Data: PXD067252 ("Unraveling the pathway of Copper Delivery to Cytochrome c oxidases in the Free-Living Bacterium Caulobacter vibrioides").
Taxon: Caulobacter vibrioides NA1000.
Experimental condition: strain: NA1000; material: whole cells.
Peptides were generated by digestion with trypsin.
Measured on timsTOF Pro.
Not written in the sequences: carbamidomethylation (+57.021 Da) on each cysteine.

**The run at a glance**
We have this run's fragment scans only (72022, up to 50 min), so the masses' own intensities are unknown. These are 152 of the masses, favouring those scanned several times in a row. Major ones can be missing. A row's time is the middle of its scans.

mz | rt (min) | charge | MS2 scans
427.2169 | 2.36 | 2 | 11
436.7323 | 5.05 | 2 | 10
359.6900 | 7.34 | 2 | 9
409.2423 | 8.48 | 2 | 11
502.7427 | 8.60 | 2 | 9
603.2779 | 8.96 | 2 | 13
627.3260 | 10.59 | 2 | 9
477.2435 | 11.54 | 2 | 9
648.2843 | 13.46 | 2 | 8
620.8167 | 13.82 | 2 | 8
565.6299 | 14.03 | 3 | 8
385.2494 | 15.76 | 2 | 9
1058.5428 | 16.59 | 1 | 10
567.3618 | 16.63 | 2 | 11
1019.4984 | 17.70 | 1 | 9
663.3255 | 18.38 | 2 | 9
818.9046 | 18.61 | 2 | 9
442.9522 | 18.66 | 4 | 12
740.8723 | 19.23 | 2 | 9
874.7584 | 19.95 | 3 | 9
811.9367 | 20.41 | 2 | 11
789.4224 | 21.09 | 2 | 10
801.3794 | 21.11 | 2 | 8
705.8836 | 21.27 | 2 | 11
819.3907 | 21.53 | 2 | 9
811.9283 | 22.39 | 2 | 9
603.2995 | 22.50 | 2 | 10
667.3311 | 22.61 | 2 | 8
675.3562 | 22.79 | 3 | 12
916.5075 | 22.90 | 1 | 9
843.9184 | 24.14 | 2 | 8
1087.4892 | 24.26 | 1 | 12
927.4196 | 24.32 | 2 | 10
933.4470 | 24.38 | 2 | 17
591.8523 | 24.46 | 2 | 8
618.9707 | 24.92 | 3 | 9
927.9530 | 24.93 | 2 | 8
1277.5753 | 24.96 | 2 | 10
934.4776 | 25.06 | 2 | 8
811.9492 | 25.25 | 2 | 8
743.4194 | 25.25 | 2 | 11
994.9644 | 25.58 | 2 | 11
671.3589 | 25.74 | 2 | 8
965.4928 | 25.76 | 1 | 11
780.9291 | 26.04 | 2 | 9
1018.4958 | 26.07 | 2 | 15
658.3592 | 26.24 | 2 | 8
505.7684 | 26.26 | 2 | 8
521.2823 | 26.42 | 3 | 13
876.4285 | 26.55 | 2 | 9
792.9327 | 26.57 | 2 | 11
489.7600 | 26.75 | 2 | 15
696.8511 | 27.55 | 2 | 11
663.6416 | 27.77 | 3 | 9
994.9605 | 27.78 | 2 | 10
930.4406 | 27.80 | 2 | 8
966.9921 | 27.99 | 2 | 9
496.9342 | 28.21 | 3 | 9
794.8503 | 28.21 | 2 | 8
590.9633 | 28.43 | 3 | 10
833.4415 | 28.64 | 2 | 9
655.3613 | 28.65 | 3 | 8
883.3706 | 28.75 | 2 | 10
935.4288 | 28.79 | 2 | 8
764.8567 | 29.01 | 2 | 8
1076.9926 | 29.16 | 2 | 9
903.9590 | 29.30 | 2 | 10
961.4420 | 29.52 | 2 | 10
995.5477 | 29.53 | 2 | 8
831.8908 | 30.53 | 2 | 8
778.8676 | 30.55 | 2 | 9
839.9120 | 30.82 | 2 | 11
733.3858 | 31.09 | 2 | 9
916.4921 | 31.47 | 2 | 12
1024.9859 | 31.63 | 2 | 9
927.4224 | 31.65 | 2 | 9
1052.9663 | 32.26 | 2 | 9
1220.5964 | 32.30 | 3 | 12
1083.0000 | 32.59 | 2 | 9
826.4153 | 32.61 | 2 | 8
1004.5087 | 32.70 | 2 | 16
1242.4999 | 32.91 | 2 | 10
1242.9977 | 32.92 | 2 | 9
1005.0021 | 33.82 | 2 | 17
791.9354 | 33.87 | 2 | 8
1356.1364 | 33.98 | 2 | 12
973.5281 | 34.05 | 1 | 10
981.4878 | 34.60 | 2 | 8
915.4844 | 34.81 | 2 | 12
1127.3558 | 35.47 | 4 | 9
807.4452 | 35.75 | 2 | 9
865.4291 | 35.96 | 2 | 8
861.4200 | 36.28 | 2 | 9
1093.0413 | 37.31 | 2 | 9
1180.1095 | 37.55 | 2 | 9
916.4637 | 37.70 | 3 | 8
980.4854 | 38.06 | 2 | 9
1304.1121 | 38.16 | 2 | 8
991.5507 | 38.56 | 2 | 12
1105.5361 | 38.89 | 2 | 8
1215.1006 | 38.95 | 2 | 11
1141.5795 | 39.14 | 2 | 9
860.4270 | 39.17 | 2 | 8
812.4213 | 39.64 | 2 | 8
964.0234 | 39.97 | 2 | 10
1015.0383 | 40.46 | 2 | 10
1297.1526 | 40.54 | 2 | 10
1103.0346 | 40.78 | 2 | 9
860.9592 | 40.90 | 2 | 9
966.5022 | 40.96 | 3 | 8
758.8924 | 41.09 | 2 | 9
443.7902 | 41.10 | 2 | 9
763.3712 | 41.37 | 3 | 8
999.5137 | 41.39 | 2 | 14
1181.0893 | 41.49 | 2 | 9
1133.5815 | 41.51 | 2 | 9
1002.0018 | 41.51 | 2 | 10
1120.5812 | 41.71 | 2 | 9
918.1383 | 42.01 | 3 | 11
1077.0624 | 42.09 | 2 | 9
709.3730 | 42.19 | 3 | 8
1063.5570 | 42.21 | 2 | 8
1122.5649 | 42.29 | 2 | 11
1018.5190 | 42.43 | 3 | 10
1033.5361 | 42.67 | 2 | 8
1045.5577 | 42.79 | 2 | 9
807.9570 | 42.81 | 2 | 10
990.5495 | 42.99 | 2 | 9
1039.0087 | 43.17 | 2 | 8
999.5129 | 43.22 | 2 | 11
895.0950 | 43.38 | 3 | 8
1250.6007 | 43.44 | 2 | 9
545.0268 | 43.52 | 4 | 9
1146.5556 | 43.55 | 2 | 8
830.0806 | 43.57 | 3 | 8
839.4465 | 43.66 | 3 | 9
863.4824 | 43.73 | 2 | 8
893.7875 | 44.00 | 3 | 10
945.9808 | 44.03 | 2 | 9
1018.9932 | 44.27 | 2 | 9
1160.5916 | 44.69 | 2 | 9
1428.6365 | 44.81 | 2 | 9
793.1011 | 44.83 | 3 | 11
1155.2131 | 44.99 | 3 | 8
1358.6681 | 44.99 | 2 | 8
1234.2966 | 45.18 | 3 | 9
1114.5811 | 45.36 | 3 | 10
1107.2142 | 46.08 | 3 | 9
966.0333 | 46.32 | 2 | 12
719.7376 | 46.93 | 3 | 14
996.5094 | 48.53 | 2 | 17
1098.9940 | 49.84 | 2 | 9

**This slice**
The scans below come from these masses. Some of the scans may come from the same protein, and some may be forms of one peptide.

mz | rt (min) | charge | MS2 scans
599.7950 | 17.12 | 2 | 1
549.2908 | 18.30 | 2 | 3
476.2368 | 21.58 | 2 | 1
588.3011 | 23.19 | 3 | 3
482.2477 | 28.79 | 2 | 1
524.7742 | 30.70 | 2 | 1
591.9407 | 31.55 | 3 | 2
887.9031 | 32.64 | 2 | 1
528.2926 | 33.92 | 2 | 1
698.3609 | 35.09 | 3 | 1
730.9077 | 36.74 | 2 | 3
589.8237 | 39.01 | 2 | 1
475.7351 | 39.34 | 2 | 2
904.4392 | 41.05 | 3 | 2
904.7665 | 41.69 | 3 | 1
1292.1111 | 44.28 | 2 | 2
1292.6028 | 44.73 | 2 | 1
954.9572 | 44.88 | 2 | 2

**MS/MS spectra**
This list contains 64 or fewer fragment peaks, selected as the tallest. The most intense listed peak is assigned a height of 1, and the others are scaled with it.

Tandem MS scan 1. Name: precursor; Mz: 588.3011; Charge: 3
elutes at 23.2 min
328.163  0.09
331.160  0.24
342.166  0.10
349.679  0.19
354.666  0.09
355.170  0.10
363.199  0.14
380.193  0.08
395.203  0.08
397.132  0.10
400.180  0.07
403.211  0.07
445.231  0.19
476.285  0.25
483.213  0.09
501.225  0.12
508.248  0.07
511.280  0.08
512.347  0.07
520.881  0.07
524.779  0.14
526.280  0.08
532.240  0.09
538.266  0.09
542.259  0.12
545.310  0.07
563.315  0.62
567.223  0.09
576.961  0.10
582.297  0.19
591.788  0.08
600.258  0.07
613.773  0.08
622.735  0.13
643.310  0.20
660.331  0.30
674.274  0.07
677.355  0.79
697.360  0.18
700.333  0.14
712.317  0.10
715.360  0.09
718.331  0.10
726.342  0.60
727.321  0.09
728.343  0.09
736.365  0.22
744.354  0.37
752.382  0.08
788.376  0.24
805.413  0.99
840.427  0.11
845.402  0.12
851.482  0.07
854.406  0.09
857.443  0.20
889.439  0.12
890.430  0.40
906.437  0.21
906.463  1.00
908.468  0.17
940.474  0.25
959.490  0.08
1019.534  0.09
Call: DKSPNTTITQNSLTSR - secure
From: OAR protein (CCNA_00974, A0A0H3C6X0)
Matched peaks:
328.163  0.09 unassigned
331.160  0.24 b_3+
342.166  0.10 unassigned
349.679  0.19 unassigned
354.666  0.09 unassigned
355.170  0.10 unassigned
363.199  0.14 y_3+
380.193  0.08 unassigned
395.203  0.08 unassigned
397.132  0.10 unassigned
400.180  0.07 internal-SPNT
403.211  0.07 y_7++
445.231  0.19 y_8-NH3++
476.285  0.25 y_4+
483.213  0.09 unassigned
501.225  0.12 unassigned
508.248  0.07 unassigned
511.280  0.08 unassigned
512.347  0.07 unassigned
520.881  0.07 unassigned
524.779  0.14 unassigned
526.280  0.08 unassigned
532.240  0.09 unassigned
538.266  0.09 unassigned
542.259  0.12 b_5+
545.310  0.07 y_5-H2O+
563.315  0.62 y_5+
567.223  0.09 unassigned
576.961  0.10 unassigned
582.297  0.19 precursor-H2O+++
591.788  0.08 b_11-H2O++
600.258  0.07 unassigned
613.773  0.08 unassigned
622.735  0.13 unassigned
643.310  0.20 b_6+
660.331  0.30 y_6-NH3+
674.274  0.07 unassigned
677.355  0.79 y_6+
697.360  0.18 unassigned
700.333  0.14 unassigned
712.317  0.10 unassigned
715.360  0.09 unassigned
718.331  0.10 unassigned
726.342  0.60 b_7-H2O+
727.321  0.09 b_7-NH3+
728.343  0.09 unassigned
736.365  0.22 unassigned
744.354  0.37 b_7+
752.382  0.08 unassigned
788.376  0.24 y_7-NH3+
805.413  0.99 y_7+
840.427  0.11 unassigned
845.402  0.12 unassigned
851.482  0.07 unassigned
854.406  0.09 unassigned
857.443  0.20 b_8+
889.439  0.12 y_8-NH3+
890.430  0.40 unassigned
906.437  0.21 unassigned
906.463  1.00 y_8+
908.468  0.17 unassigned
940.474  0.25 b_9-H2O+
959.490  0.08 unassigned
1019.534  0.09 y_9+

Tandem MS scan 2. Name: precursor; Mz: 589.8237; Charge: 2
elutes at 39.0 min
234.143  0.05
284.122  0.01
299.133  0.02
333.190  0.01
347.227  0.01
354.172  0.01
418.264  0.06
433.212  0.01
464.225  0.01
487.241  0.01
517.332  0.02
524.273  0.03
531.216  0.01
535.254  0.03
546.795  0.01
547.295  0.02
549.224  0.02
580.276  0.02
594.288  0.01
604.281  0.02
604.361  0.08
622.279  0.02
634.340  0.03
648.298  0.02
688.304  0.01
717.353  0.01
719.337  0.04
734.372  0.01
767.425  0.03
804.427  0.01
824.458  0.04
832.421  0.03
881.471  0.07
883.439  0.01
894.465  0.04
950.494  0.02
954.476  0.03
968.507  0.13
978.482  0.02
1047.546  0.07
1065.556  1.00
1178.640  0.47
Call: IPSGGYSVAISK - secure
From: OAR protein (CCNA_00974, A0A0H3C6X0)
Matched peaks:
234.143  0.05 y_2+
284.122  0.01 unassigned
299.133  0.02 internal-PSGG
333.190  0.01 unassigned
347.227  0.01 y_3+
354.172  0.01 unassigned
418.264  0.06 y_4+
433.212  0.01 unassigned
464.225  0.01 unassigned
487.241  0.01 unassigned
517.332  0.02 y_5+
524.273  0.03 y_11-H2O++
531.216  0.01 unassigned
535.254  0.03 unassigned
546.795  0.01 unassigned
547.295  0.02 unassigned
549.224  0.02 unassigned
580.276  0.02 unassigned
594.288  0.01 unassigned
604.281  0.02 unassigned
604.361  0.08 y_6+
622.279  0.02 unassigned
634.340  0.03 unassigned
648.298  0.02 unassigned
688.304  0.01 unassigned
717.353  0.01 unassigned
719.337  0.04 unassigned
734.372  0.01 unassigned
767.425  0.03 y_7+
804.427  0.01 a_9+
824.458  0.04 y_8+
832.421  0.03 b_9+
881.471  0.07 y_9+
883.439  0.01 unassigned
894.465  0.04 unassigned
950.494  0.02 y_10-H2O+
954.476  0.03 unassigned
968.507  0.13 y_10+
978.482  0.02 unassigned
1047.546  0.07 y_11-H2O+
1065.556  1.00 y_11+
1178.640  0.47 precursor+

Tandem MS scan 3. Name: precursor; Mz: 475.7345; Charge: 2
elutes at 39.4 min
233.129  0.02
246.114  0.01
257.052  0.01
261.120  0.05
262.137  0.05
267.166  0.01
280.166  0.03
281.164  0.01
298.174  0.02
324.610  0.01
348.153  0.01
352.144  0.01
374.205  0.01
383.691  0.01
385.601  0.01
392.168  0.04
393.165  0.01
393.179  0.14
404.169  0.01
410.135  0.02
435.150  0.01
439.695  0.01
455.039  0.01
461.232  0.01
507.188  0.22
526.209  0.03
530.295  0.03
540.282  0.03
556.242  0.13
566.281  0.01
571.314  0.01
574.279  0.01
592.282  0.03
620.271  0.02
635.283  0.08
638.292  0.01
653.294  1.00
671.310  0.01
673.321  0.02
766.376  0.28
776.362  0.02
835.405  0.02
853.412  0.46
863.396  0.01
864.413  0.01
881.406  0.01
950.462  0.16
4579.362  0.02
Call: PSLPYMDK - secure
From: OAR protein (CCNA_00974, A0A0H3C6X0)
Matched peaks:
233.129  0.02 internal-PY-CO
246.114  0.01 unassigned
257.052  0.01 unassigned
261.120  0.05 internal-PY
262.137  0.05 y_2+
267.166  0.01 unassigned
280.166  0.03 b_3-H2O+
281.164  0.01 unassigned
298.174  0.02 b_3+
324.610  0.01 unassigned
348.153  0.01 unassigned
352.144  0.01 unassigned
374.205  0.01 internal-LPY
383.691  0.01 y_6++
385.601  0.01 unassigned
392.168  0.04 unassigned
393.165  0.01 unassigned
393.179  0.14 y_3+
404.169  0.01 unassigned
410.135  0.02 internal-YMD
435.150  0.01 unassigned
439.695  0.01 unassigned
455.039  0.01 unassigned
461.232  0.01 unassigned
507.188  0.22 internal-PYMD
526.209  0.03 unassigned
530.295  0.03 unassigned
540.282  0.03 b_5-H2O+
556.242  0.13 y_4+
566.281  0.01 unassigned
571.314  0.01 unassigned
574.279  0.01 unassigned
592.282  0.03 unassigned
620.271  0.02 unassigned
635.283  0.08 y_5-H2O+
638.292  0.01 unassigned
653.294  1.00 y_5+
671.310  0.01 b_6-H2O+
673.321  0.02 unassigned
766.376  0.28 y_6+
776.362  0.02 unassigned
835.405  0.02 y_7-H2O+
853.412  0.46 y_7+
863.396  0.01 unassigned
864.413  0.01 unassigned
881.406  0.01 unassigned
950.462  0.16 precursor+
4579.362  0.02 unassigned

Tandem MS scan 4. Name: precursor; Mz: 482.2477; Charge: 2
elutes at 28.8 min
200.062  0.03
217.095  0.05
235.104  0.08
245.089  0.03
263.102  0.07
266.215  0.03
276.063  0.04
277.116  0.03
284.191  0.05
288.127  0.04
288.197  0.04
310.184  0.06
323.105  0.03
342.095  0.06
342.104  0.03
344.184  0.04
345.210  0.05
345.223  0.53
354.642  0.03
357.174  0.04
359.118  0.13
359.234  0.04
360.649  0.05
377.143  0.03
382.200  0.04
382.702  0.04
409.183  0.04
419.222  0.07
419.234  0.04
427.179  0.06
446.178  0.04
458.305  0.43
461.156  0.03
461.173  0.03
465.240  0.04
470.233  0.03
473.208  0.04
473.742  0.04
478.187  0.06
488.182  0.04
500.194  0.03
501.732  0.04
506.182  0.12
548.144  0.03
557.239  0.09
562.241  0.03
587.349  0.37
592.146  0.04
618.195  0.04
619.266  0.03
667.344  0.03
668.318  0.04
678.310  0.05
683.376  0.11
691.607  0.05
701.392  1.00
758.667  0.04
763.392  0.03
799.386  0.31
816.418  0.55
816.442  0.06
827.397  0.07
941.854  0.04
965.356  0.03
Call: FDNEIGLR - secure
From: OAR protein (CCNA_00974, A0A0H3C6X0)
Matched peaks:
200.062  0.03 unassigned
217.095  0.05 unassigned
235.104  0.08 a_2+
245.089  0.03 b_2-H2O+
263.102  0.07 b_2+
266.215  0.03 unassigned
276.063  0.04 unassigned
277.116  0.03 unassigned
284.191  0.05 unassigned
288.127  0.04 unassigned
288.197  0.04 unassigned
310.184  0.06 unassigned
323.105  0.03 unassigned
342.095  0.06 unassigned
342.104  0.03 unassigned
344.184  0.04 unassigned
345.210  0.05 unassigned
345.223  0.53 y_3+
354.642  0.03 unassigned
357.174  0.04 internal-NEI
359.118  0.13 internal-DNE
359.234  0.04 unassigned
360.649  0.05 unassigned
377.143  0.03 b_3+
382.200  0.04 unassigned
382.702  0.04 unassigned
409.183  0.04 unassigned
419.222  0.07 unassigned
419.234  0.04 unassigned
427.179  0.06 unassigned
446.178  0.04 unassigned
458.305  0.43 y_4+
461.156  0.03 unassigned
461.173  0.03 unassigned
465.240  0.04 unassigned
470.233  0.03 unassigned
473.208  0.04 unassigned
473.742  0.04 precursor-NH3++
478.187  0.06 unassigned
488.182  0.04 b_4-H2O+
500.194  0.03 unassigned
501.732  0.04 unassigned
506.182  0.12 b_4+
548.144  0.03 unassigned
557.239  0.09 unassigned
562.241  0.03 unassigned
587.349  0.37 y_5+
592.146  0.04 unassigned
618.195  0.04 unassigned
619.266  0.03 b_5+
667.344  0.03 unassigned
668.318  0.04 unassigned
678.310  0.05 unassigned
683.376  0.11 y_6-H2O+
691.607  0.05 unassigned
701.392  1.00 y_6+
758.667  0.04 unassigned
763.392  0.03 unassigned
799.386  0.31 y_7-NH3+
816.418  0.55 y_7+
816.442  0.06 unassigned
827.397  0.07 unassigned
941.854  0.04 unassigned
965.356  0.03 unassigned

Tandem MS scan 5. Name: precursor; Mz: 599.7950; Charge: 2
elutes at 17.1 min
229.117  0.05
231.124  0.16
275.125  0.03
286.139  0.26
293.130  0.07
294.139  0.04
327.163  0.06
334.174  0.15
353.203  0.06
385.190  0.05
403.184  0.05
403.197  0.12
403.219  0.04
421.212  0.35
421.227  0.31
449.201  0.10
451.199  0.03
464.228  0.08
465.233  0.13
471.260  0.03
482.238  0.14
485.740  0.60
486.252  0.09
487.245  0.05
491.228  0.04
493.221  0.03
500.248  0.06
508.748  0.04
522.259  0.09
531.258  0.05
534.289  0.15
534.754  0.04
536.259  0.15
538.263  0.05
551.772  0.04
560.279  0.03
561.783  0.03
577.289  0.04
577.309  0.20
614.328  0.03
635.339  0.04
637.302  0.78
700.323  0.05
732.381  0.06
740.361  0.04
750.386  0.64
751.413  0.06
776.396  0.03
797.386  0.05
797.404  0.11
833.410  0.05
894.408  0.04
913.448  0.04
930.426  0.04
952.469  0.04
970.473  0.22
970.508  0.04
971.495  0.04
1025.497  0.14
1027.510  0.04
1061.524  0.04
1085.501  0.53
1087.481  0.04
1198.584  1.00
Call: LDGYITDKHH - secure
From: OAR protein (CCNA_00974, A0A0H3C6X0)
Matched peaks:
229.117  0.05 b_2+
231.124  0.16 unassigned
275.125  0.03 y_2-H2O+
286.139  0.26 b_3+
293.130  0.07 unassigned
294.139  0.04 unassigned
327.163  0.06 unassigned
334.174  0.15 internal-GYI
353.203  0.06 unassigned
385.190  0.05 unassigned
403.184  0.05 unassigned
403.197  0.12 unassigned
403.219  0.04 y_3-H2O+
421.212  0.35 unassigned
421.227  0.31 y_3+
449.201  0.10 b_4+
451.199  0.03 unassigned
464.228  0.08 unassigned
465.233  0.13 unassigned
471.260  0.03 unassigned
482.238  0.14 unassigned
485.740  0.60 y_8++
486.252  0.09 unassigned
487.245  0.05 unassigned
491.228  0.04 unassigned
493.221  0.03 unassigned
500.248  0.06 unassigned
508.748  0.04 unassigned
522.259  0.09 b_9++
531.258  0.05 unassigned
534.289  0.15 unassigned
534.754  0.04 unassigned
536.259  0.15 y_4+
538.263  0.05 unassigned
551.772  0.04 unassigned
560.279  0.03 unassigned
561.783  0.03 unassigned
577.289  0.04 unassigned
577.309  0.20 unassigned
614.328  0.03 unassigned
635.339  0.04 unassigned
637.302  0.78 y_5+
700.323  0.05 unassigned
732.381  0.06 y_6-H2O+
740.361  0.04 unassigned
750.386  0.64 y_6+
751.413  0.06 unassigned
776.396  0.03 unassigned
797.386  0.05 unassigned
797.404  0.11 unassigned
833.410  0.05 unassigned
894.408  0.04 unassigned
913.448  0.04 y_7+
930.426  0.04 unassigned
952.469  0.04 y_8-H2O+
970.473  0.22 y_8+
970.508  0.04 unassigned
971.495  0.04 unassigned
1025.497  0.14 b_9-H2O+
1027.510  0.04 unassigned
1061.524  0.04 unassigned
1085.501  0.53 y_9+
1087.481  0.04 unassigned
1198.584  1.00 precursor+

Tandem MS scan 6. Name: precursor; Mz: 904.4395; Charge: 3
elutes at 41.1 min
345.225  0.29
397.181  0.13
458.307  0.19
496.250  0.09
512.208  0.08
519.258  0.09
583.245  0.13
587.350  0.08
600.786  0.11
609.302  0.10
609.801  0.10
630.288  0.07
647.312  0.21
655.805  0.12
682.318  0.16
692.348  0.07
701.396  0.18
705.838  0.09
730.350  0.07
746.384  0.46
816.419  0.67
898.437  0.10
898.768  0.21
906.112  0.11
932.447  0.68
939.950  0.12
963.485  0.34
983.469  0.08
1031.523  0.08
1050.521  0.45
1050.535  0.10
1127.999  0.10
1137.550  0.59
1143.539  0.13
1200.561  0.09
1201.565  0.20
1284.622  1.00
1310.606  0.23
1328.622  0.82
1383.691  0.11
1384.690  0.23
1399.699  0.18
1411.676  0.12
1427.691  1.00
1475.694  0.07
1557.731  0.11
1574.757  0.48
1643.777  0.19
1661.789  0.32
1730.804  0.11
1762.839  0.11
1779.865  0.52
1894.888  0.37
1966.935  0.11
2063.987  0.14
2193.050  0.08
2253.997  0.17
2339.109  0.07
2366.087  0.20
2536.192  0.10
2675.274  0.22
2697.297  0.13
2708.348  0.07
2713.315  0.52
Relative to scan 4, the neutral mass is about 1747.82 Da heavier. Recurring here: scan 4's y_3+, y_4+, y_5+, y_6+ and y_7+. Shifted by that mass: scan 4's b_4+ to 2253.997 (b_20+ here).
Call: KDQFQVADPNGQVFSSFDNEIGLR - secure
From: OAR protein (CCNA_00974, A0A0H3C6X0)
Matched peaks:
345.225  0.29 y_3+
397.181  0.13 internal-PNGQ
458.307  0.19 y_4+
496.250  0.09 internal-PNGQV
512.208  0.08 unassigned
519.258  0.09 b_4+
583.245  0.13 unassigned
587.350  0.08 y_5+
600.786  0.11 b_11++
609.302  0.10 unassigned
609.801  0.10 unassigned
630.288  0.07 b_5-NH3+
647.312  0.21 b_5+
655.805  0.12 b_12-H2O++
682.318  0.16 unassigned
692.348  0.07 y_12++
701.396  0.18 y_6+
705.838  0.09 b_13-NH3++
730.350  0.07 unassigned
746.384  0.46 b_6+
816.419  0.67 y_7+
898.437  0.10 precursor-H2O+++
898.768  0.21 precursor-NH3+++
906.112  0.11 unassigned
932.447  0.68 b_8+
939.950  0.12 unassigned
963.485  0.34 y_8+
983.469  0.08 y_18++
1031.523  0.08 unassigned
1050.521  0.45 y_9+
1050.535  0.10 unassigned
1127.999  0.10 unassigned
1137.550  0.59 y_10+
1143.539  0.13 b_10+
1200.561  0.09 b_11+
1201.565  0.20 unassigned
1284.622  1.00 y_11+
1310.606  0.23 b_12-H2O+
1328.622  0.82 b_12+
1383.691  0.11 y_12+
1384.690  0.23 unassigned
1399.699  0.18 a_13+
1411.676  0.12 unassigned
1427.691  1.00 b_13+
1475.694  0.07 unassigned
1557.731  0.11 b_14-NH3+
1574.757  0.48 b_14+
1643.777  0.19 b_15-H2O+
1661.789  0.32 b_15+
1730.804  0.11 b_16-H2O+
1762.839  0.11 y_16-NH3+
1779.865  0.52 y_16+
1894.888  0.37 y_17+
1966.935  0.11 unassigned
2063.987  0.14 unassigned
2193.050  0.08 y_20+
2253.997  0.17 b_20+
2339.109  0.07 unassigned
2366.087  0.20 unassigned
2536.192  0.10 unassigned
2675.274  0.22 unassigned
2697.297  0.13 unassigned
2708.348  0.07 unassigned
2713.315  0.52 unassigned

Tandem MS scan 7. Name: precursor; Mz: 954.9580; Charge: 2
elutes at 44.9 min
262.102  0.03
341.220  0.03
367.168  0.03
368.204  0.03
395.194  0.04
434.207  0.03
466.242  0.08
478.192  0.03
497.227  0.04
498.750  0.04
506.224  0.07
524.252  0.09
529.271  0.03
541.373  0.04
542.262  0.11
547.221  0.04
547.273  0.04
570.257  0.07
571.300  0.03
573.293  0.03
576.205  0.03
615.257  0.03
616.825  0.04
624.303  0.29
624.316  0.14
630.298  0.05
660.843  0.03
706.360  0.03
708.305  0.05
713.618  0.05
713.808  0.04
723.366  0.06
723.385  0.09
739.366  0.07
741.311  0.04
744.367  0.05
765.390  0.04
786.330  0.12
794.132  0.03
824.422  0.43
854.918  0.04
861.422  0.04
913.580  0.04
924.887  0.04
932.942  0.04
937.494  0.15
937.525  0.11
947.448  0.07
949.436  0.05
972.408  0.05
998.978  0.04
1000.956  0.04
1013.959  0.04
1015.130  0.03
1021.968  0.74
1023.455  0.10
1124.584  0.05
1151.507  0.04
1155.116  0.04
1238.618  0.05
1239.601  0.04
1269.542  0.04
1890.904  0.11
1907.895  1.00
Call: YTGTFTDWLTVSAAYGR - secure
From: OAR protein (CCNA_00974, A0A0H3C6X0)
Matched peaks:
262.102  0.03 unassigned
341.220  0.03 unassigned
367.168  0.03 unassigned
368.204  0.03 unassigned
395.194  0.04 unassigned
434.207  0.03 unassigned
466.242  0.08 y_4+
478.192  0.03 unassigned
497.227  0.04 unassigned
498.750  0.04 unassigned
506.224  0.07 unassigned
524.252  0.09 unassigned
529.271  0.03 unassigned
541.373  0.04 unassigned
542.262  0.11 a_5+
547.221  0.04 unassigned
547.273  0.04 unassigned
570.257  0.07 b_5+
571.300  0.03 unassigned
573.293  0.03 unassigned
576.205  0.03 unassigned
615.257  0.03 unassigned
616.825  0.04 unassigned
624.303  0.29 unassigned
624.316  0.14 y_6+
630.298  0.05 unassigned
660.843  0.03 unassigned
706.360  0.03 y_7-NH3+
708.305  0.05 unassigned
713.618  0.05 unassigned
713.808  0.04 unassigned
723.366  0.06 unassigned
723.385  0.09 y_7+
739.366  0.07 unassigned
741.311  0.04 unassigned
744.367  0.05 unassigned
765.390  0.04 unassigned
786.330  0.12 b_7+
794.132  0.03 unassigned
824.422  0.43 y_8+
854.918  0.04 unassigned
861.422  0.04 unassigned
913.580  0.04 unassigned
924.887  0.04 unassigned
932.942  0.04 unassigned
937.494  0.15 unassigned
937.525  0.11 y_9+
947.448  0.07 unassigned
949.436  0.05 unassigned
972.408  0.05 b_8+
998.978  0.04 unassigned
1000.956  0.04 unassigned
1013.959  0.04 unassigned
1015.130  0.03 unassigned
1021.968  0.74 unassigned
1023.455  0.10 unassigned
1124.584  0.05 unassigned
1151.507  0.04 unassigned
1155.116  0.04 unassigned
1238.618  0.05 y_11+
1239.601  0.04 unassigned
1269.542  0.04 unassigned
1890.904  0.11 unassigned
1907.895  1.00 unassigned

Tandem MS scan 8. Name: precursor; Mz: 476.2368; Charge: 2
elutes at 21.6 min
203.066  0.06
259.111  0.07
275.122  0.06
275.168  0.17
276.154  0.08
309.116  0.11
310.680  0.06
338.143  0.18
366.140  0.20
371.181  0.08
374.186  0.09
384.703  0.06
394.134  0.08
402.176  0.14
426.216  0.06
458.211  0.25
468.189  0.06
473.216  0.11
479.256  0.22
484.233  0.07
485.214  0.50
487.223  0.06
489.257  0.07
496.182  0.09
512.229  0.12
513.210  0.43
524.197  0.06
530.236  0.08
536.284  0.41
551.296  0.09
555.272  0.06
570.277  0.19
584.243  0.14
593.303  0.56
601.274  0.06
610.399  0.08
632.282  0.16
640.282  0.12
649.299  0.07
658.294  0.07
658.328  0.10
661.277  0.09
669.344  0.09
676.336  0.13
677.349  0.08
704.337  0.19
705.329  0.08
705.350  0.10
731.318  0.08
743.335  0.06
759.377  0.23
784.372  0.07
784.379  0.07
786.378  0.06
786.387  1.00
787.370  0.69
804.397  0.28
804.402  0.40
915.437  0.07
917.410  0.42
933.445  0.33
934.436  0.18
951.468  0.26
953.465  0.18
Call: FQT(-18.01)GGGFAGK - probable
From: OAR protein (CCNA_00974, A0A0H3C6X0)
Matched peaks:
203.066  0.06 unassigned
259.111  0.07 b_2-NH3+
275.122  0.06 unassigned
275.168  0.17 y_3+
276.154  0.08 unassigned
309.116  0.11 unassigned
310.680  0.06 unassigned
338.143  0.18 unassigned
366.140  0.20 unassigned
371.181  0.08 unassigned
374.186  0.09 unassigned
384.703  0.06 unassigned
394.134  0.08 unassigned
402.176  0.14 unassigned
426.216  0.06 unassigned
458.211  0.25 unassigned
468.189  0.06 unassigned
473.216  0.11 b_5+
479.256  0.22 y_5+
484.233  0.07 unassigned
485.214  0.50 unassigned
487.223  0.06 unassigned
489.257  0.07 unassigned
496.182  0.09 unassigned
512.229  0.12 b_6-H2O+
513.210  0.43 b_6-NH3+
524.197  0.06 unassigned
530.236  0.08 b_6+
536.284  0.41 y_6+
551.296  0.09 unassigned
555.272  0.06 unassigned
570.277  0.19 unassigned
584.243  0.14 unassigned
593.303  0.56 y_7+
601.274  0.06 unassigned
610.399  0.08 unassigned
632.282  0.16 unassigned
640.282  0.12 unassigned
649.299  0.07 unassigned
658.294  0.07 unassigned
658.328  0.10 y_8-H2O+
661.277  0.09 unassigned
669.344  0.09 unassigned
676.336  0.13 y_8+
677.349  0.08 unassigned
704.337  0.19 unassigned
705.329  0.08 unassigned
705.350  0.10 unassigned
731.318  0.08 b_8-NH3+
743.335  0.06 unassigned
759.377  0.23 unassigned
784.372  0.07 unassigned
784.379  0.07 unassigned
786.378  0.06 unassigned
786.387  1.00 y_9-H2O+
787.370  0.69 y_9-NH3+
804.397  0.28 unassigned
804.402  0.40 y_9+
915.437  0.07 unassigned
917.410  0.42 unassigned
933.445  0.33 unassigned
934.436  0.18 unassigned
951.468  0.26 precursor+
953.465  0.18 unassigned

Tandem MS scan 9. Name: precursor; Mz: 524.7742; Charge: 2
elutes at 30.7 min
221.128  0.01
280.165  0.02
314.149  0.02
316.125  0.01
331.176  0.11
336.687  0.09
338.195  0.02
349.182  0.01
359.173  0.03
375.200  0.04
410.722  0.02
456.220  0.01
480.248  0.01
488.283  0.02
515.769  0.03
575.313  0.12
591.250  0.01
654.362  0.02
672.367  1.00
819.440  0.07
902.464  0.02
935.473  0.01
Call: AGTFPSIAER - secure
From: OAR protein (CCNA_00974, A0A0H3C6X0)
Matched peaks:
221.128  0.01 unassigned
280.165  0.02 unassigned
314.149  0.02 unassigned
316.125  0.01 unassigned
331.176  0.11 unassigned
336.687  0.09 y_6++
338.195  0.02 unassigned
349.182  0.01 unassigned
359.173  0.03 b_4-H2O+
375.200  0.04 y_3+
410.722  0.02 unassigned
456.220  0.01 b_5-H2O+
480.248  0.01 y_9-H2O++
488.283  0.02 y_4+
515.769  0.03 precursor-H2O++
575.313  0.12 y_5+
591.250  0.01 unassigned
654.362  0.02 y_6-H2O+
672.367  1.00 y_6+
819.440  0.07 y_7+
902.464  0.02 y_8-H2O+
935.473  0.01 unassigned

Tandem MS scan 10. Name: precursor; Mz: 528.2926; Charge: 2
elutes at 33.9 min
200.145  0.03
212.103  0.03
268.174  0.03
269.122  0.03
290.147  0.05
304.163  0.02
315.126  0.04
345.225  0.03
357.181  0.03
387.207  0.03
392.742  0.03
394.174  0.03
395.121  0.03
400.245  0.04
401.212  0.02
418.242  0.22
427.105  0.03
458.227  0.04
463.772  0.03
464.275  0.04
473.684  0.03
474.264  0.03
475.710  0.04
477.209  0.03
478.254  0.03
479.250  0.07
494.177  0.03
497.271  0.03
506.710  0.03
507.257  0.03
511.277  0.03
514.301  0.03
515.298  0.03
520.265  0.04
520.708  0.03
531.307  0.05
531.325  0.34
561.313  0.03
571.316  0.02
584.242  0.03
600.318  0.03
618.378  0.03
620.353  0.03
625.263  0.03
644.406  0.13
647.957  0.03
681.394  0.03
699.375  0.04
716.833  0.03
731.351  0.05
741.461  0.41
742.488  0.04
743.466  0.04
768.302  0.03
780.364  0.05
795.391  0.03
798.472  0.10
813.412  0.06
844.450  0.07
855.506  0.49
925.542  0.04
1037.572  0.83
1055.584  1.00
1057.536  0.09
Call: EAGGPIIKDR - secure
From: OAR protein (CCNA_00974, A0A0H3C6X0)
Matched peaks:
200.145  0.03 unassigned
212.103  0.03 internal-GGP
268.174  0.03 unassigned
269.122  0.03 unassigned
290.147  0.05 y_2+
304.163  0.02 unassigned
315.126  0.04 b_4+
345.225  0.03 unassigned
357.181  0.03 unassigned
387.207  0.03 unassigned
392.742  0.03 unassigned
394.174  0.03 b_5-H2O+
395.121  0.03 unassigned
400.245  0.04 unassigned
401.212  0.02 y_3-NH3+
418.242  0.22 y_3+
427.105  0.03 unassigned
458.227  0.04 unassigned
463.772  0.03 y_9++
464.275  0.04 unassigned
473.684  0.03 unassigned
474.264  0.03 unassigned
475.710  0.04 unassigned
477.209  0.03 unassigned
478.254  0.03 unassigned
479.250  0.07 unassigned
494.177  0.03 unassigned
497.271  0.03 unassigned
506.710  0.03 unassigned
507.257  0.03 b_6-H2O+
511.277  0.03 unassigned
514.301  0.03 y_4-NH3+
515.298  0.03 unassigned
520.265  0.04 unassigned
520.708  0.03 unassigned
531.307  0.05 unassigned
531.325  0.34 y_4+
561.313  0.03 unassigned
571.316  0.02 unassigned
584.242  0.03 unassigned
600.318  0.03 unassigned
618.378  0.03 unassigned
620.353  0.03 unassigned
625.263  0.03 unassigned
644.406  0.13 y_5+
647.957  0.03 unassigned
681.394  0.03 unassigned
699.375  0.04 unassigned
716.833  0.03 unassigned
731.351  0.05 unassigned
741.461  0.41 y_6+
742.488  0.04 unassigned
743.466  0.04 unassigned
768.302  0.03 unassigned
780.364  0.05 unassigned
795.391  0.03 unassigned
798.472  0.10 y_7+
813.412  0.06 unassigned
844.450  0.07 unassigned
855.506  0.49 y_8+
925.542  0.04 unassigned
1037.572  0.83 unassigned
1055.584  1.00 precursor+
1057.536  0.09 unassigned

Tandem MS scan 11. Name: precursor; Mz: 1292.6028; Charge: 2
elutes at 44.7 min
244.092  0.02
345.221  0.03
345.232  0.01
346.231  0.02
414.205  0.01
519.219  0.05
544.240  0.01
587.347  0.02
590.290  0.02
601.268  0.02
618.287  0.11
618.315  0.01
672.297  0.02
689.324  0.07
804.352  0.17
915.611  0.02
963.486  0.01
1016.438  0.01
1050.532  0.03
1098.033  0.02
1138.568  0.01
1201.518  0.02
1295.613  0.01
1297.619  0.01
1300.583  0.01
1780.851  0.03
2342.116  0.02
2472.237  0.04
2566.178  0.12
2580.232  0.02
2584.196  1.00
Against scan 6, this peptide measures about 127.11 Da lighter. Recurring here: scan 6's y_3+, y_5+, y_8+ and y_9+. Moved by the same mass: scan 6's b_10+ to 1016.438 (b_9+ here), b_12+ to 1201.518 (b_11+ here), b_13+ to 1300.583 (b_12+ here).
Call: DQFQVADPN(+0.98)GQVFSSFDNEIGLR - probable
From: OAR protein (CCNA_00974, A0A0H3C6X0)
Matched peaks:
244.092  0.02 b_2+
345.221  0.03 y_3+
345.232  0.01 unassigned
346.231  0.02 unassigned
414.205  0.01 unassigned
519.219  0.05 b_4+
544.240  0.01 unassigned
587.347  0.02 y_5+
590.290  0.02 a_5+
601.268  0.02 b_5-NH3+
618.287  0.11 b_5+
618.315  0.01 unassigned
672.297  0.02 b_6-NH3+
689.324  0.07 b_6+
804.352  0.17 b_7+
915.611  0.02 unassigned
963.486  0.01 y_8+
1016.438  0.01 b_9+
1050.532  0.03 y_9+
1098.033  0.02 unassigned
1138.568  0.01 unassigned
1201.518  0.02 b_11+
1295.613  0.01 unassigned
1297.619  0.01 unassigned
1300.583  0.01 b_12+
1780.851  0.03 y_16+
2342.116  0.02 unassigned
2472.237  0.04 unassigned
2566.178  0.12 unassigned
2580.232  0.02 unassigned
2584.196  1.00 precursor+

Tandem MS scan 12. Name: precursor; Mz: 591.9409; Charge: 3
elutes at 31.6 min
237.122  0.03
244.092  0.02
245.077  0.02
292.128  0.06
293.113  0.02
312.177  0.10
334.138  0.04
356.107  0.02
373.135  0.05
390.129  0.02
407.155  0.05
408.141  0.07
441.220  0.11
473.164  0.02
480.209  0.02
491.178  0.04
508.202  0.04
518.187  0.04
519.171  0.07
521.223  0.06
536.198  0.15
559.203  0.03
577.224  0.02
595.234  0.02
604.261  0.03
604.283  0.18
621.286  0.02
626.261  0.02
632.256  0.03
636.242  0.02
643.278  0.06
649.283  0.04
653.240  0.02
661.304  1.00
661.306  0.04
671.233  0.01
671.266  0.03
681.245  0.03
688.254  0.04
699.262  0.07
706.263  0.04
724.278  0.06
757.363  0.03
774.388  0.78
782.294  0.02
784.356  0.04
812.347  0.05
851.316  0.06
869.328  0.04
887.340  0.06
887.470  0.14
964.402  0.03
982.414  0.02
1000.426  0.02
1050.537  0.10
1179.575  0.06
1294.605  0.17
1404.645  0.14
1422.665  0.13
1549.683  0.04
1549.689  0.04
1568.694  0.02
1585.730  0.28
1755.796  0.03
Call: STYQDEYILGYEHR - secure
From: OAR protein (CCNA_00974, A0A0H3C6X0)
Matched peaks:
237.122  0.03 unassigned
244.092  0.02 internal-QD
245.077  0.02 internal-DE
292.128  0.06 internal-YQ
293.113  0.02 internal-EY
312.177  0.10 y_2+
334.138  0.04 b_3-H2O+
356.107  0.02 unassigned
373.135  0.05 internal-QDE
390.129  0.02 internal-DEY-H2O
407.155  0.05 internal-YQD
408.141  0.07 internal-DEY
441.220  0.11 y_3+
473.164  0.02 unassigned
480.209  0.02 b_4+
491.178  0.04 unassigned
508.202  0.04 internal-TYQD
518.187  0.04 unassigned
519.171  0.07 unassigned
521.223  0.06 internal-DEYI
536.198  0.15 internal-YQDE
559.203  0.03 unassigned
577.224  0.02 b_5-H2O+
595.234  0.02 b_5+
604.261  0.03 unassigned
604.283  0.18 y_4+
621.286  0.02 unassigned
626.261  0.02 unassigned
632.256  0.03 unassigned
636.242  0.02 unassigned
643.278  0.06 unassigned
649.283  0.04 unassigned
653.240  0.02 unassigned
661.304  1.00 unassigned
661.306  0.04 y_5+
671.233  0.01 unassigned
671.266  0.03 unassigned
681.245  0.03 unassigned
688.254  0.04 unassigned
699.262  0.07 unassigned
706.263  0.04 b_6-H2O+
724.278  0.06 b_6+
757.363  0.03 y_6-NH3+
774.388  0.78 y_6+
782.294  0.02 unassigned
784.356  0.04 y_12-H2O++
812.347  0.05 unassigned
851.316  0.06 unassigned
869.328  0.04 b_7-H2O+
887.340  0.06 b_7+
887.470  0.14 y_7+
964.402  0.03 unassigned
982.414  0.02 b_8-H2O+
1000.426  0.02 b_8+
1050.537  0.10 y_8+
1179.575  0.06 y_9+
1294.605  0.17 y_10+
1404.645  0.14 y_11-H2O+
1422.665  0.13 y_11+
1549.683  0.04 unassigned
1549.689  0.04 unassigned
1568.694  0.02 y_12-NH3+
1585.730  0.28 y_12+
1755.796  0.03 unassigned

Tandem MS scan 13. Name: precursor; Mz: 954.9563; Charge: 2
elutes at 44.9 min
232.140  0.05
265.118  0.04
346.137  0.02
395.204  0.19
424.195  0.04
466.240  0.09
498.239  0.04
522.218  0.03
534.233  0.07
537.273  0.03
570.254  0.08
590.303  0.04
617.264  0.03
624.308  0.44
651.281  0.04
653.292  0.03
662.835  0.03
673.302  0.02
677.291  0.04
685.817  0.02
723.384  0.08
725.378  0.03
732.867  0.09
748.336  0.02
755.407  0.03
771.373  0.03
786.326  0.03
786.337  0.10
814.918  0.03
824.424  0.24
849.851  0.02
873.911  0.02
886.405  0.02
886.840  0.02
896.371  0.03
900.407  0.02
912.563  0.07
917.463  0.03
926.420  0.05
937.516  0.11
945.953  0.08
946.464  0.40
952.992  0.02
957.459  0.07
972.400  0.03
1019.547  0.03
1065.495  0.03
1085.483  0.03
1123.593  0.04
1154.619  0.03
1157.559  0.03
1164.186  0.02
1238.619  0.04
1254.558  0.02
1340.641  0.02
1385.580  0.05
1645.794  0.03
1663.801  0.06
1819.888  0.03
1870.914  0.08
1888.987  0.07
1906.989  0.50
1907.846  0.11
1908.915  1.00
The same precursor as scan 7 and at about the same time. Shared peaks include that scan's b_7+, b_8+, y_4+, y_6+, y_7+, y_8+, y_9+ and y_11+.
Call: YTGTFTDWLTVSAAYGR - secure
From: OAR protein (CCNA_00974, A0A0H3C6X0)
Matched peaks:
232.140  0.05 y_2+
265.118  0.04 b_2+
346.137  0.02 unassigned
395.204  0.19 y_3+
424.195  0.04 unassigned
466.240  0.09 y_4+
498.239  0.04 unassigned
522.218  0.03 unassigned
534.233  0.07 unassigned
537.273  0.03 y_5+
570.254  0.08 b_5+
590.303  0.04 unassigned
617.264  0.03 unassigned
624.308  0.44 y_6+
651.281  0.04 unassigned
653.292  0.03 b_6-H2O+
662.835  0.03 unassigned
673.302  0.02 unassigned
677.291  0.04 unassigned
685.817  0.02 unassigned
723.384  0.08 y_7+
725.378  0.03 unassigned
732.867  0.09 unassigned
748.336  0.02 unassigned
755.407  0.03 unassigned
771.373  0.03 unassigned
786.326  0.03 b_7+
786.337  0.10 unassigned
814.918  0.03 unassigned
824.424  0.24 y_8+
849.851  0.02 unassigned
873.911  0.02 unassigned
886.405  0.02 unassigned
886.840  0.02 unassigned
896.371  0.03 unassigned
900.407  0.02 unassigned
912.563  0.07 unassigned
917.463  0.03 unassigned
926.420  0.05 unassigned
937.516  0.11 y_9+
945.953  0.08 precursor-H2O++
946.464  0.40 unassigned
952.992  0.02 unassigned
957.459  0.07 unassigned
972.400  0.03 b_8+
1019.547  0.03 unassigned
1065.495  0.03 unassigned
1085.483  0.03 b_9+
1123.593  0.04 y_10+
1154.619  0.03 unassigned
1157.559  0.03 unassigned
1164.186  0.02 unassigned
1238.619  0.04 y_11+
1254.558  0.02 unassigned
1340.641  0.02 unassigned
1385.580  0.05 unassigned
1645.794  0.03 unassigned
1663.801  0.06 unassigned
1819.888  0.03 unassigned
1870.914  0.08 unassigned
1888.987  0.07 unassigned
1906.989  0.50 unassigned
1907.846  0.11 unassigned
1908.915  1.00 precursor+

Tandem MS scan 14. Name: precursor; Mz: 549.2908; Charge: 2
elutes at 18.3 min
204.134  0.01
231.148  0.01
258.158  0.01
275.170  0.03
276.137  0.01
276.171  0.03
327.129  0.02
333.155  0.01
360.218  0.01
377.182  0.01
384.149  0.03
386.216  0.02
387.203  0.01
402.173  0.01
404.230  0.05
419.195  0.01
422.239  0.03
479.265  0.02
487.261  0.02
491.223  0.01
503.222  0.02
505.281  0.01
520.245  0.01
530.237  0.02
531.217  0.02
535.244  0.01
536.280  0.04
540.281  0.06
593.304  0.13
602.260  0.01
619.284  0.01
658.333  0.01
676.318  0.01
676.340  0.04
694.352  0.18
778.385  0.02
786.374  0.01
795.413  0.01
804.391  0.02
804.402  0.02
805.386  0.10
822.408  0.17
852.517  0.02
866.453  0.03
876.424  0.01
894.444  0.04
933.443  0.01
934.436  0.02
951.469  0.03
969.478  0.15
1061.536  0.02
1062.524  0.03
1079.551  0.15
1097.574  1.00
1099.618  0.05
Against scan 8, the neutral mass is about 146.11 Da heavier. The peaks in common include scan 8's y_3+, y_5+, y_6+ and y_7+. Shifted by that mass: that scan's b_6+ to 676.340 (b_7+ here).
Call: KFQTGGGFAGK - secure
From: OAR protein (CCNA_00974, A0A0H3C6X0)
Matched peaks:
204.134  0.01 y_2+
231.148  0.01 unassigned
258.158  0.01 b_2-H2O+
275.170  0.03 y_3+
276.137  0.01 unassigned
276.171  0.03 b_2+
327.129  0.02 unassigned
333.155  0.01 internal-GGFA
360.218  0.01 unassigned
377.182  0.01 internal-FQT
384.149  0.03 unassigned
386.216  0.02 b_3-H2O+
387.203  0.01 b_3-NH3+
402.173  0.01 unassigned
404.230  0.05 b_3+
419.195  0.01 unassigned
422.239  0.03 y_4+
479.265  0.02 y_5+
487.261  0.02 b_4-H2O+
491.223  0.01 unassigned
503.222  0.02 unassigned
505.281  0.01 b_4+
520.245  0.01 unassigned
530.237  0.02 unassigned
531.217  0.02 unassigned
535.244  0.01 unassigned
536.280  0.04 y_6+
540.281  0.06 precursor-H2O++
593.304  0.13 y_7+
602.260  0.01 unassigned
619.284  0.01 unassigned
658.333  0.01 b_7-H2O+
676.318  0.01 unassigned
676.340  0.04 b_7+
694.352  0.18 y_8+
778.385  0.02 unassigned
786.374  0.01 unassigned
795.413  0.01 unassigned
804.391  0.02 unassigned
804.402  0.02 y_9-H2O+
805.386  0.10 unassigned
822.408  0.17 y_9+
852.517  0.02 unassigned
866.453  0.03 a_9+
876.424  0.01 unassigned
894.444  0.04 b_9+
933.443  0.01 unassigned
934.436  0.02 b_10-NH3+
951.469  0.03 b_10+
969.478  0.15 y_10+
1061.536  0.02 unassigned
1062.524  0.03 unassigned
1079.551  0.15 unassigned
1097.574  1.00 precursor+
1099.618  0.05 unassigned

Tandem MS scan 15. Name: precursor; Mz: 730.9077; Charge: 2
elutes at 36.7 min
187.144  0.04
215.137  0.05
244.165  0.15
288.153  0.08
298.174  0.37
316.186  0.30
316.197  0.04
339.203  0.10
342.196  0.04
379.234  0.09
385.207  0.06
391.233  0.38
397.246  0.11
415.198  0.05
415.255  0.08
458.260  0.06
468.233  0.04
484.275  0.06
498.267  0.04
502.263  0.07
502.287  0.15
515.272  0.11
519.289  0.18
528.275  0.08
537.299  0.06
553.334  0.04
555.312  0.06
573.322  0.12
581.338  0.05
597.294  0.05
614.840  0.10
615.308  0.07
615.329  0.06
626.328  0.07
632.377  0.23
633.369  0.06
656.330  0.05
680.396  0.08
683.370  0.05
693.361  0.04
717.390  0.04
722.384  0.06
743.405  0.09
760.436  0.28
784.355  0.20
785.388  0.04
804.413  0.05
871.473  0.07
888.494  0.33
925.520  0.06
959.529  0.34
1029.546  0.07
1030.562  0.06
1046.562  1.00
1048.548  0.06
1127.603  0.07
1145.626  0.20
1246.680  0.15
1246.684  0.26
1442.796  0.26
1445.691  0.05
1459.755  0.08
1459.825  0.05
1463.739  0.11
Call: TITVSAQQLQFPK - secure
From: OAR protein (CCNA_00974, A0A0H3C6X0)
Matched peaks:
187.144  0.04 a_2+
215.137  0.05 b_2+
244.165  0.15 y_2+
288.153  0.08 internal-TVS
298.174  0.37 b_3-H2O+
316.186  0.30 b_3+
316.197  0.04 unassigned
339.203  0.10 unassigned
342.196  0.04 unassigned
379.234  0.09 unassigned
385.207  0.06 unassigned
391.233  0.38 y_3+
397.246  0.11 b_4-H2O+
415.198  0.05 unassigned
415.255  0.08 b_4+
458.260  0.06 unassigned
468.233  0.04 unassigned
484.275  0.06 b_5-H2O+
498.267  0.04 internal-QQLQ
502.263  0.07 y_4-NH3+
502.287  0.15 b_5+
515.272  0.11 y_9-NH3++
519.289  0.18 y_4+
528.275  0.08 unassigned
537.299  0.06 unassigned
553.334  0.04 unassigned
555.312  0.06 b_6-H2O+
573.322  0.12 b_6+
581.338  0.05 unassigned
597.294  0.05 unassigned
614.840  0.10 y_11-H2O++
615.308  0.07 unassigned
615.329  0.06 y_11-NH3++
626.328  0.07 unassigned
632.377  0.23 y_5+
633.369  0.06 unassigned
656.330  0.05 unassigned
680.396  0.08 unassigned
683.370  0.05 b_7-H2O+
693.361  0.04 unassigned
717.390  0.04 unassigned
722.384  0.06 unassigned
743.405  0.09 y_6-NH3+
760.436  0.28 y_6+
784.355  0.20 unassigned
785.388  0.04 unassigned
804.413  0.05 unassigned
871.473  0.07 y_7-NH3+
888.494  0.33 y_7+
925.520  0.06 unassigned
959.529  0.34 y_8+
1029.546  0.07 y_9-NH3+
1030.562  0.06 unassigned
1046.562  1.00 y_9+
1048.548  0.06 unassigned
1127.603  0.07 unassigned
1145.626  0.20 y_10+
1246.680  0.15 y_11+
1246.684  0.26 unassigned
1442.796  0.26 unassigned
1445.691  0.05 unassigned
1459.755  0.08 unassigned
1459.825  0.05 unassigned
1463.739  0.11 unassigned

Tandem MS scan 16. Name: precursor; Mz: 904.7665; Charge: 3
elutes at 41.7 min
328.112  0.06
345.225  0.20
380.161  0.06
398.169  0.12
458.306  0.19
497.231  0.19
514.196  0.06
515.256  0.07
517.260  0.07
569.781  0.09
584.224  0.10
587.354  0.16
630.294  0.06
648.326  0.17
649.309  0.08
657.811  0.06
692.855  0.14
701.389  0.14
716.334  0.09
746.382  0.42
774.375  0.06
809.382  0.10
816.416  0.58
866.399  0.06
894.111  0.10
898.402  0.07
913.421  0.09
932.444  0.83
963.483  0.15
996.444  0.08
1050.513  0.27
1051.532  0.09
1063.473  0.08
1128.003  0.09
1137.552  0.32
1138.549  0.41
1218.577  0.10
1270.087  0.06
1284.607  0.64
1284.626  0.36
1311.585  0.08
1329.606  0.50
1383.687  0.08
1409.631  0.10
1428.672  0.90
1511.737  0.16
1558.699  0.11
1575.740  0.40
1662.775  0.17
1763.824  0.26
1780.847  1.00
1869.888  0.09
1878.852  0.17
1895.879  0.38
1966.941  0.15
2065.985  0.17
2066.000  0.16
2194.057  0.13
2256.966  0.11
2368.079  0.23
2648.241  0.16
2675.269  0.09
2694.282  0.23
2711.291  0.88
Against scan 6, the neutral mass is about 0.98 Da heavier. Recurring here: scan 6's y_5+, y_6+, y_7+, y_8+, y_9+, y_10+, y_11+ and y_12+. Moved by the same mass: scan 6's b_12+ to 1329.606, b_13+ to 1428.672, b_14+ to 1575.740, b_15+ to 1662.775, y_16+ to 1780.847.
Call: KDQFQVADPN(+0.98)GQVFSSFDNEIGLR - probable; KDQFQVADPNGQ(+0.98)VFSSFDNEIGLR - outside chance
Same sequence; the site is what is uncertain.
From: OAR protein (CCNA_00974, A0A0H3C6X0)
Matched peaks under the best match:
328.112  0.06 internal-DPN(+0.98)
345.225  0.20 y_3+
380.161  0.06 unassigned
398.169  0.12 internal-PN(+0.98)GQ
458.306  0.19 y_4+
497.231  0.19 internal-PN(+0.98)GQV
514.196  0.06 unassigned
515.256  0.07 b_9++
517.260  0.07 y_9-NH3++
569.781  0.09 unassigned
584.224  0.10 unassigned
587.354  0.16 y_5+
630.294  0.06 b_5-NH3+
648.326  0.17 unassigned
649.309  0.08 unassigned
657.811  0.06 unassigned
692.855  0.14 unassigned
701.389  0.14 y_6+
716.334  0.09 unassigned
746.382  0.42 b_6+
774.375  0.06 unassigned
809.382  0.10 unassigned
816.416  0.58 y_7+
866.399  0.06 b_16-H2O++
894.111  0.10 unassigned
898.402  0.07 unassigned
913.421  0.09 unassigned
932.444  0.83 b_8+
963.483  0.15 y_8+
996.444  0.08 unassigned
1050.513  0.27 y_9+
1051.532  0.09 unassigned
1063.473  0.08 b_19++
1128.003  0.09 b_20++
1137.552  0.32 y_10+
1138.549  0.41 y_10+ isotope
1218.577  0.10 unassigned
1270.087  0.06 unassigned
1284.607  0.64 unassigned
1284.626  0.36 y_11+
1311.585  0.08 b_12-H2O+
1329.606  0.50 b_12+
1383.687  0.08 y_12+
1409.631  0.10 unassigned
1428.672  0.90 b_13+
1511.737  0.16 y_13+
1558.699  0.11 b_14-NH3+
1575.740  0.40 b_14+
1662.775  0.17 b_15+
1763.824  0.26 y_16-NH3+
1780.847  1.00 y_16+
1869.888  0.09 unassigned
1878.852  0.17 b_17-H2O+
1895.879  0.38 y_17+
1966.941  0.15 y_18+
2065.985  0.17 y_19+
2066.000  0.16 unassigned
2194.057  0.13 y_20+
2256.966  0.11 unassigned
2368.079  0.23 b_21+
2648.241  0.16 unassigned
2675.269  0.09 unassigned
2694.282  0.23 unassigned
2711.291  0.88 unassigned

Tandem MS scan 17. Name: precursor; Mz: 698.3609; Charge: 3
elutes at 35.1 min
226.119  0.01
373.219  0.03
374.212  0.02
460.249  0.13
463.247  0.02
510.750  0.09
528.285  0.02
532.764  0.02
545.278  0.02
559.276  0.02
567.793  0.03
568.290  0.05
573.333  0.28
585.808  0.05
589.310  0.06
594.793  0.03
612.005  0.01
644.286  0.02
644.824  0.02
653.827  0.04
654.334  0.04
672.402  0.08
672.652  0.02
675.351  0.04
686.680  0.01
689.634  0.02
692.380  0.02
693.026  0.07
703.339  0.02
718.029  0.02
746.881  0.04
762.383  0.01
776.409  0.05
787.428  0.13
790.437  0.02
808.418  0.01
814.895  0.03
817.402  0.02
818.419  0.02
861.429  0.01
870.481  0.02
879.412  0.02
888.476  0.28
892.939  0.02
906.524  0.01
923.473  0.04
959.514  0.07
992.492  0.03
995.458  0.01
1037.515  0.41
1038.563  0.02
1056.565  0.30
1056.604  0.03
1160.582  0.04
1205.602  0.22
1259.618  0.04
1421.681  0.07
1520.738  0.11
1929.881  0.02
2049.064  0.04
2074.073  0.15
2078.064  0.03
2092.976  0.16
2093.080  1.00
Call: KRDQFTFNPATDVISPTR - secure
From: OAR protein (CCNA_00974, A0A0H3C6X0)
Matched peaks:
226.119  0.01 unassigned
373.219  0.03 y_3+
374.212  0.02 unassigned
460.249  0.13 y_4+
463.247  0.02 unassigned
510.750  0.09 b_8-NH3++
528.285  0.02 b_4+
532.764  0.02 unassigned
545.278  0.02 unassigned
559.276  0.02 b_9-NH3++
567.793  0.03 b_9++
568.290  0.05 unassigned
573.333  0.28 y_5+
585.808  0.05 y_11++
589.310  0.06 unassigned
594.793  0.03 b_10-NH3++
612.005  0.01 unassigned
644.286  0.02 unassigned
644.824  0.02 b_11-H2O++
653.827  0.04 b_11++
654.334  0.04 b_11++ isotope
672.402  0.08 y_6+
672.652  0.02 unassigned
675.351  0.04 b_5+
686.680  0.01 unassigned
689.634  0.02 unassigned
692.380  0.02 unassigned
693.026  0.07 unassigned
703.339  0.02 unassigned
718.029  0.02 unassigned
746.881  0.04 unassigned
762.383  0.01 unassigned
776.409  0.05 b_6+
787.428  0.13 y_7+
790.437  0.02 unassigned
808.418  0.01 b_14-H2O++
814.895  0.03 unassigned
817.402  0.02 unassigned
818.419  0.02 unassigned
861.429  0.01 unassigned
870.481  0.02 unassigned
879.412  0.02 unassigned
888.476  0.28 y_8+
892.939  0.02 unassigned
906.524  0.01 unassigned
923.473  0.04 b_7+
959.514  0.07 y_9+
992.492  0.03 unassigned
995.458  0.01 unassigned
1037.515  0.41 b_8+
1038.563  0.02 y_10-H2O+
1056.565  0.30 y_10+
1056.604  0.03 unassigned
1160.582  0.04 unassigned
1205.602  0.22 b_10+
1259.618  0.04 unassigned
1421.681  0.07 b_12+
1520.738  0.11 b_13+
1929.881  0.02 unassigned
2049.064  0.04 unassigned
2074.073  0.15 unassigned
2078.064  0.03 unassigned
2092.976  0.16 unassigned
2093.080  1.00 precursor+

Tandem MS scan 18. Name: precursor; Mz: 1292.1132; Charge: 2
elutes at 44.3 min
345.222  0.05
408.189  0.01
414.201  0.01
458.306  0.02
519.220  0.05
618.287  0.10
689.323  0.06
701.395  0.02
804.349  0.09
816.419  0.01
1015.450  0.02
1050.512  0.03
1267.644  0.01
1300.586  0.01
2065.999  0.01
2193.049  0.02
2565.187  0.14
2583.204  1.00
Against scan 11, the neutral mass is about 0.98 Da lighter. Shared peaks include scan 11's b_4+, b_5+, b_6+, b_7+, y_3+ and y_9+. Moved by the same mass: that scan's b_9+ to 1015.450.
Call: DQFQVADPNGQVFSSFDNEIGLR - secure
From: OAR protein (CCNA_00974, A0A0H3C6X0)
Matched peaks:
345.222  0.05 y_3+
408.189  0.01 unassigned
414.201  0.01 unassigned
458.306  0.02 y_4+
519.220  0.05 b_4+
618.287  0.10 b_5+
689.323  0.06 b_6+
701.395  0.02 y_6+
804.349  0.09 b_7+
816.419  0.01 y_7+
1015.450  0.02 b_9+
1050.512  0.03 y_9+
1267.644  0.01 unassigned
1300.586  0.01 unassigned
2065.999  0.01 unassigned
2193.049  0.02 y_20+
2565.187  0.14 unassigned
2583.204  1.00 precursor+

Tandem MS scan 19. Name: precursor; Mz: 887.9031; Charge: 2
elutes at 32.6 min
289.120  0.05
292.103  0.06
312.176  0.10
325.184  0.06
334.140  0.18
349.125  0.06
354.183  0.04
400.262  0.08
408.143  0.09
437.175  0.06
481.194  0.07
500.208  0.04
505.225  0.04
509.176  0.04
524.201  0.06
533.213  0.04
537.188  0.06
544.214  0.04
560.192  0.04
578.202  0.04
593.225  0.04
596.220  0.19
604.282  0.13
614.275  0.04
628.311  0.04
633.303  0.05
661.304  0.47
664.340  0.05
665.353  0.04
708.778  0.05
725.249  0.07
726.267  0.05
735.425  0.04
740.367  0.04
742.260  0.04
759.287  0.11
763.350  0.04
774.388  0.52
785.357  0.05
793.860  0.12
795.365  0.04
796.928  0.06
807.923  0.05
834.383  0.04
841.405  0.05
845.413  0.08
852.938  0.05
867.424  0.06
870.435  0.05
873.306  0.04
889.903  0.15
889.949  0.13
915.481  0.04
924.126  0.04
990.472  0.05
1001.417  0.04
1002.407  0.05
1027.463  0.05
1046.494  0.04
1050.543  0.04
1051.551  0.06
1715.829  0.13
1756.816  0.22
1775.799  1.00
Relative to scan 12, this peptide measures about 0.99 Da heavier. Recurring here: scan 12's y_2+, y_4+, y_5+, y_6+ and y_8+. Moved by the same mass: scan 12's b_4+ to 481.194, b_5+ to 596.220, b_8+ to 1001.417.
Call: STYQ(+0.98)DEYILGYEHR - secure
From: OAR protein (CCNA_00974, A0A0H3C6X0)
Matched peaks:
289.120  0.05 unassigned
292.103  0.06 unassigned
312.176  0.10 y_2+
325.184  0.06 unassigned
334.140  0.18 b_3-H2O+
349.125  0.06 unassigned
354.183  0.04 unassigned
400.262  0.08 unassigned
408.143  0.09 internal-YQ(+0.98)D
437.175  0.06 unassigned
481.194  0.07 b_4+
500.208  0.04 unassigned
505.225  0.04 unassigned
509.176  0.04 unassigned
524.201  0.06 unassigned
533.213  0.04 unassigned
537.188  0.06 unassigned
544.214  0.04 unassigned
560.192  0.04 unassigned
578.202  0.04 b_5-H2O+
593.225  0.04 unassigned
596.220  0.19 b_5+
604.282  0.13 y_4+
614.275  0.04 unassigned
628.311  0.04 unassigned
633.303  0.05 unassigned
661.304  0.47 y_5+
664.340  0.05 unassigned
665.353  0.04 unassigned
708.778  0.05 unassigned
725.249  0.07 unassigned
726.267  0.05 unassigned
735.425  0.04 unassigned
740.367  0.04 unassigned
742.260  0.04 unassigned
759.287  0.11 unassigned
763.350  0.04 unassigned
774.388  0.52 y_6+
785.357  0.05 y_12-NH3++
793.860  0.12 y_12++
795.365  0.04 unassigned
796.928  0.06 unassigned
807.923  0.05 unassigned
834.383  0.04 unassigned
841.405  0.05 unassigned
845.413  0.08 unassigned
852.938  0.05 unassigned
867.424  0.06 unassigned
870.435  0.05 y_7-NH3+
873.306  0.04 unassigned
889.903  0.15 unassigned
889.949  0.13 unassigned
915.481  0.04 unassigned
924.126  0.04 unassigned
990.472  0.05 unassigned
1001.417  0.04 b_8+
1002.407  0.05 unassigned
1027.463  0.05 unassigned
1046.494  0.04 unassigned
1050.543  0.04 y_8+
1051.551  0.06 unassigned
1715.829  0.13 unassigned
1756.816  0.22 unassigned
1775.799  1.00 unassigned

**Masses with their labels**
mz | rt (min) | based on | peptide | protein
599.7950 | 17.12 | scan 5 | LDGYITDKHH | OAR protein (A0A0H3C6X0)
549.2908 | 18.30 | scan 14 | KFQTGGGFAGK | OAR protein (A0A0H3C6X0)
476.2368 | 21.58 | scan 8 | FQT(-18.01)GGGFAGK | OAR protein (A0A0H3C6X0)
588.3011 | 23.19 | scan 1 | DKSPNTTITQNSLTSR | OAR protein (A0A0H3C6X0)
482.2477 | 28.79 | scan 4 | FDNEIGLR | OAR protein (A0A0H3C6X0)
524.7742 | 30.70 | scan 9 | AGTFPSIAER | OAR protein (A0A0H3C6X0)
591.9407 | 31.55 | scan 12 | STYQDEYILGYEHR | OAR protein (A0A0H3C6X0)
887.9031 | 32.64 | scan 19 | STYQ(+0.98)DEYILGYEHR | OAR protein (A0A0H3C6X0)
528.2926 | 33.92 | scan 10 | EAGGPIIKDR | OAR protein (A0A0H3C6X0)
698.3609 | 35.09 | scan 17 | KRDQFTFNPATDVISPTR | OAR protein (A0A0H3C6X0)
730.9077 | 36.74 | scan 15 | TITVSAQQLQFPK | OAR protein (A0A0H3C6X0)
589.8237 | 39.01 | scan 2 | IPSGGYSVAISK | OAR protein (A0A0H3C6X0)
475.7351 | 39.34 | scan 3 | PSLPYMDK | OAR protein (A0A0H3C6X0)
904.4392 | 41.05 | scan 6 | KDQFQVADPNGQVFSSFDNEIGLR | OAR protein (A0A0H3C6X0)
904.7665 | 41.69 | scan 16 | KDQFQVADPN(+0.98)GQVFSSFDNEIGLR (site uncertain) | OAR protein (A0A0H3C6X0)
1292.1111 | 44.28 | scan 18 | DQFQVADPNGQVFSSFDNEIGLR | OAR protein (A0A0H3C6X0)
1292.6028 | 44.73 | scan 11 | DQFQVADPN(+0.98)GQVFSSFDNEIGLR | OAR protein (A0A0H3C6X0)
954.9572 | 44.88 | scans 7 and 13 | YTGTFTDWLTVSAAYGR | OAR protein (A0A0H3C6X0)

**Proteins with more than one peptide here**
- Scans 1, 2, 3, 4, 5, 6, 7, 8, 9, 10, 11, 12, 13, 14, 15, 16, 17, 18 and 19: 15 peptides of OAR protein (CCNA_00974, A0A0H3C6X0). These scans cover residues 94-105, 287-302, 310-319, 356-365, 378-395, 412-428, 463-472, 540-550, 574-597, 713-726, 809-821 and 990-997 of its 1055 residues.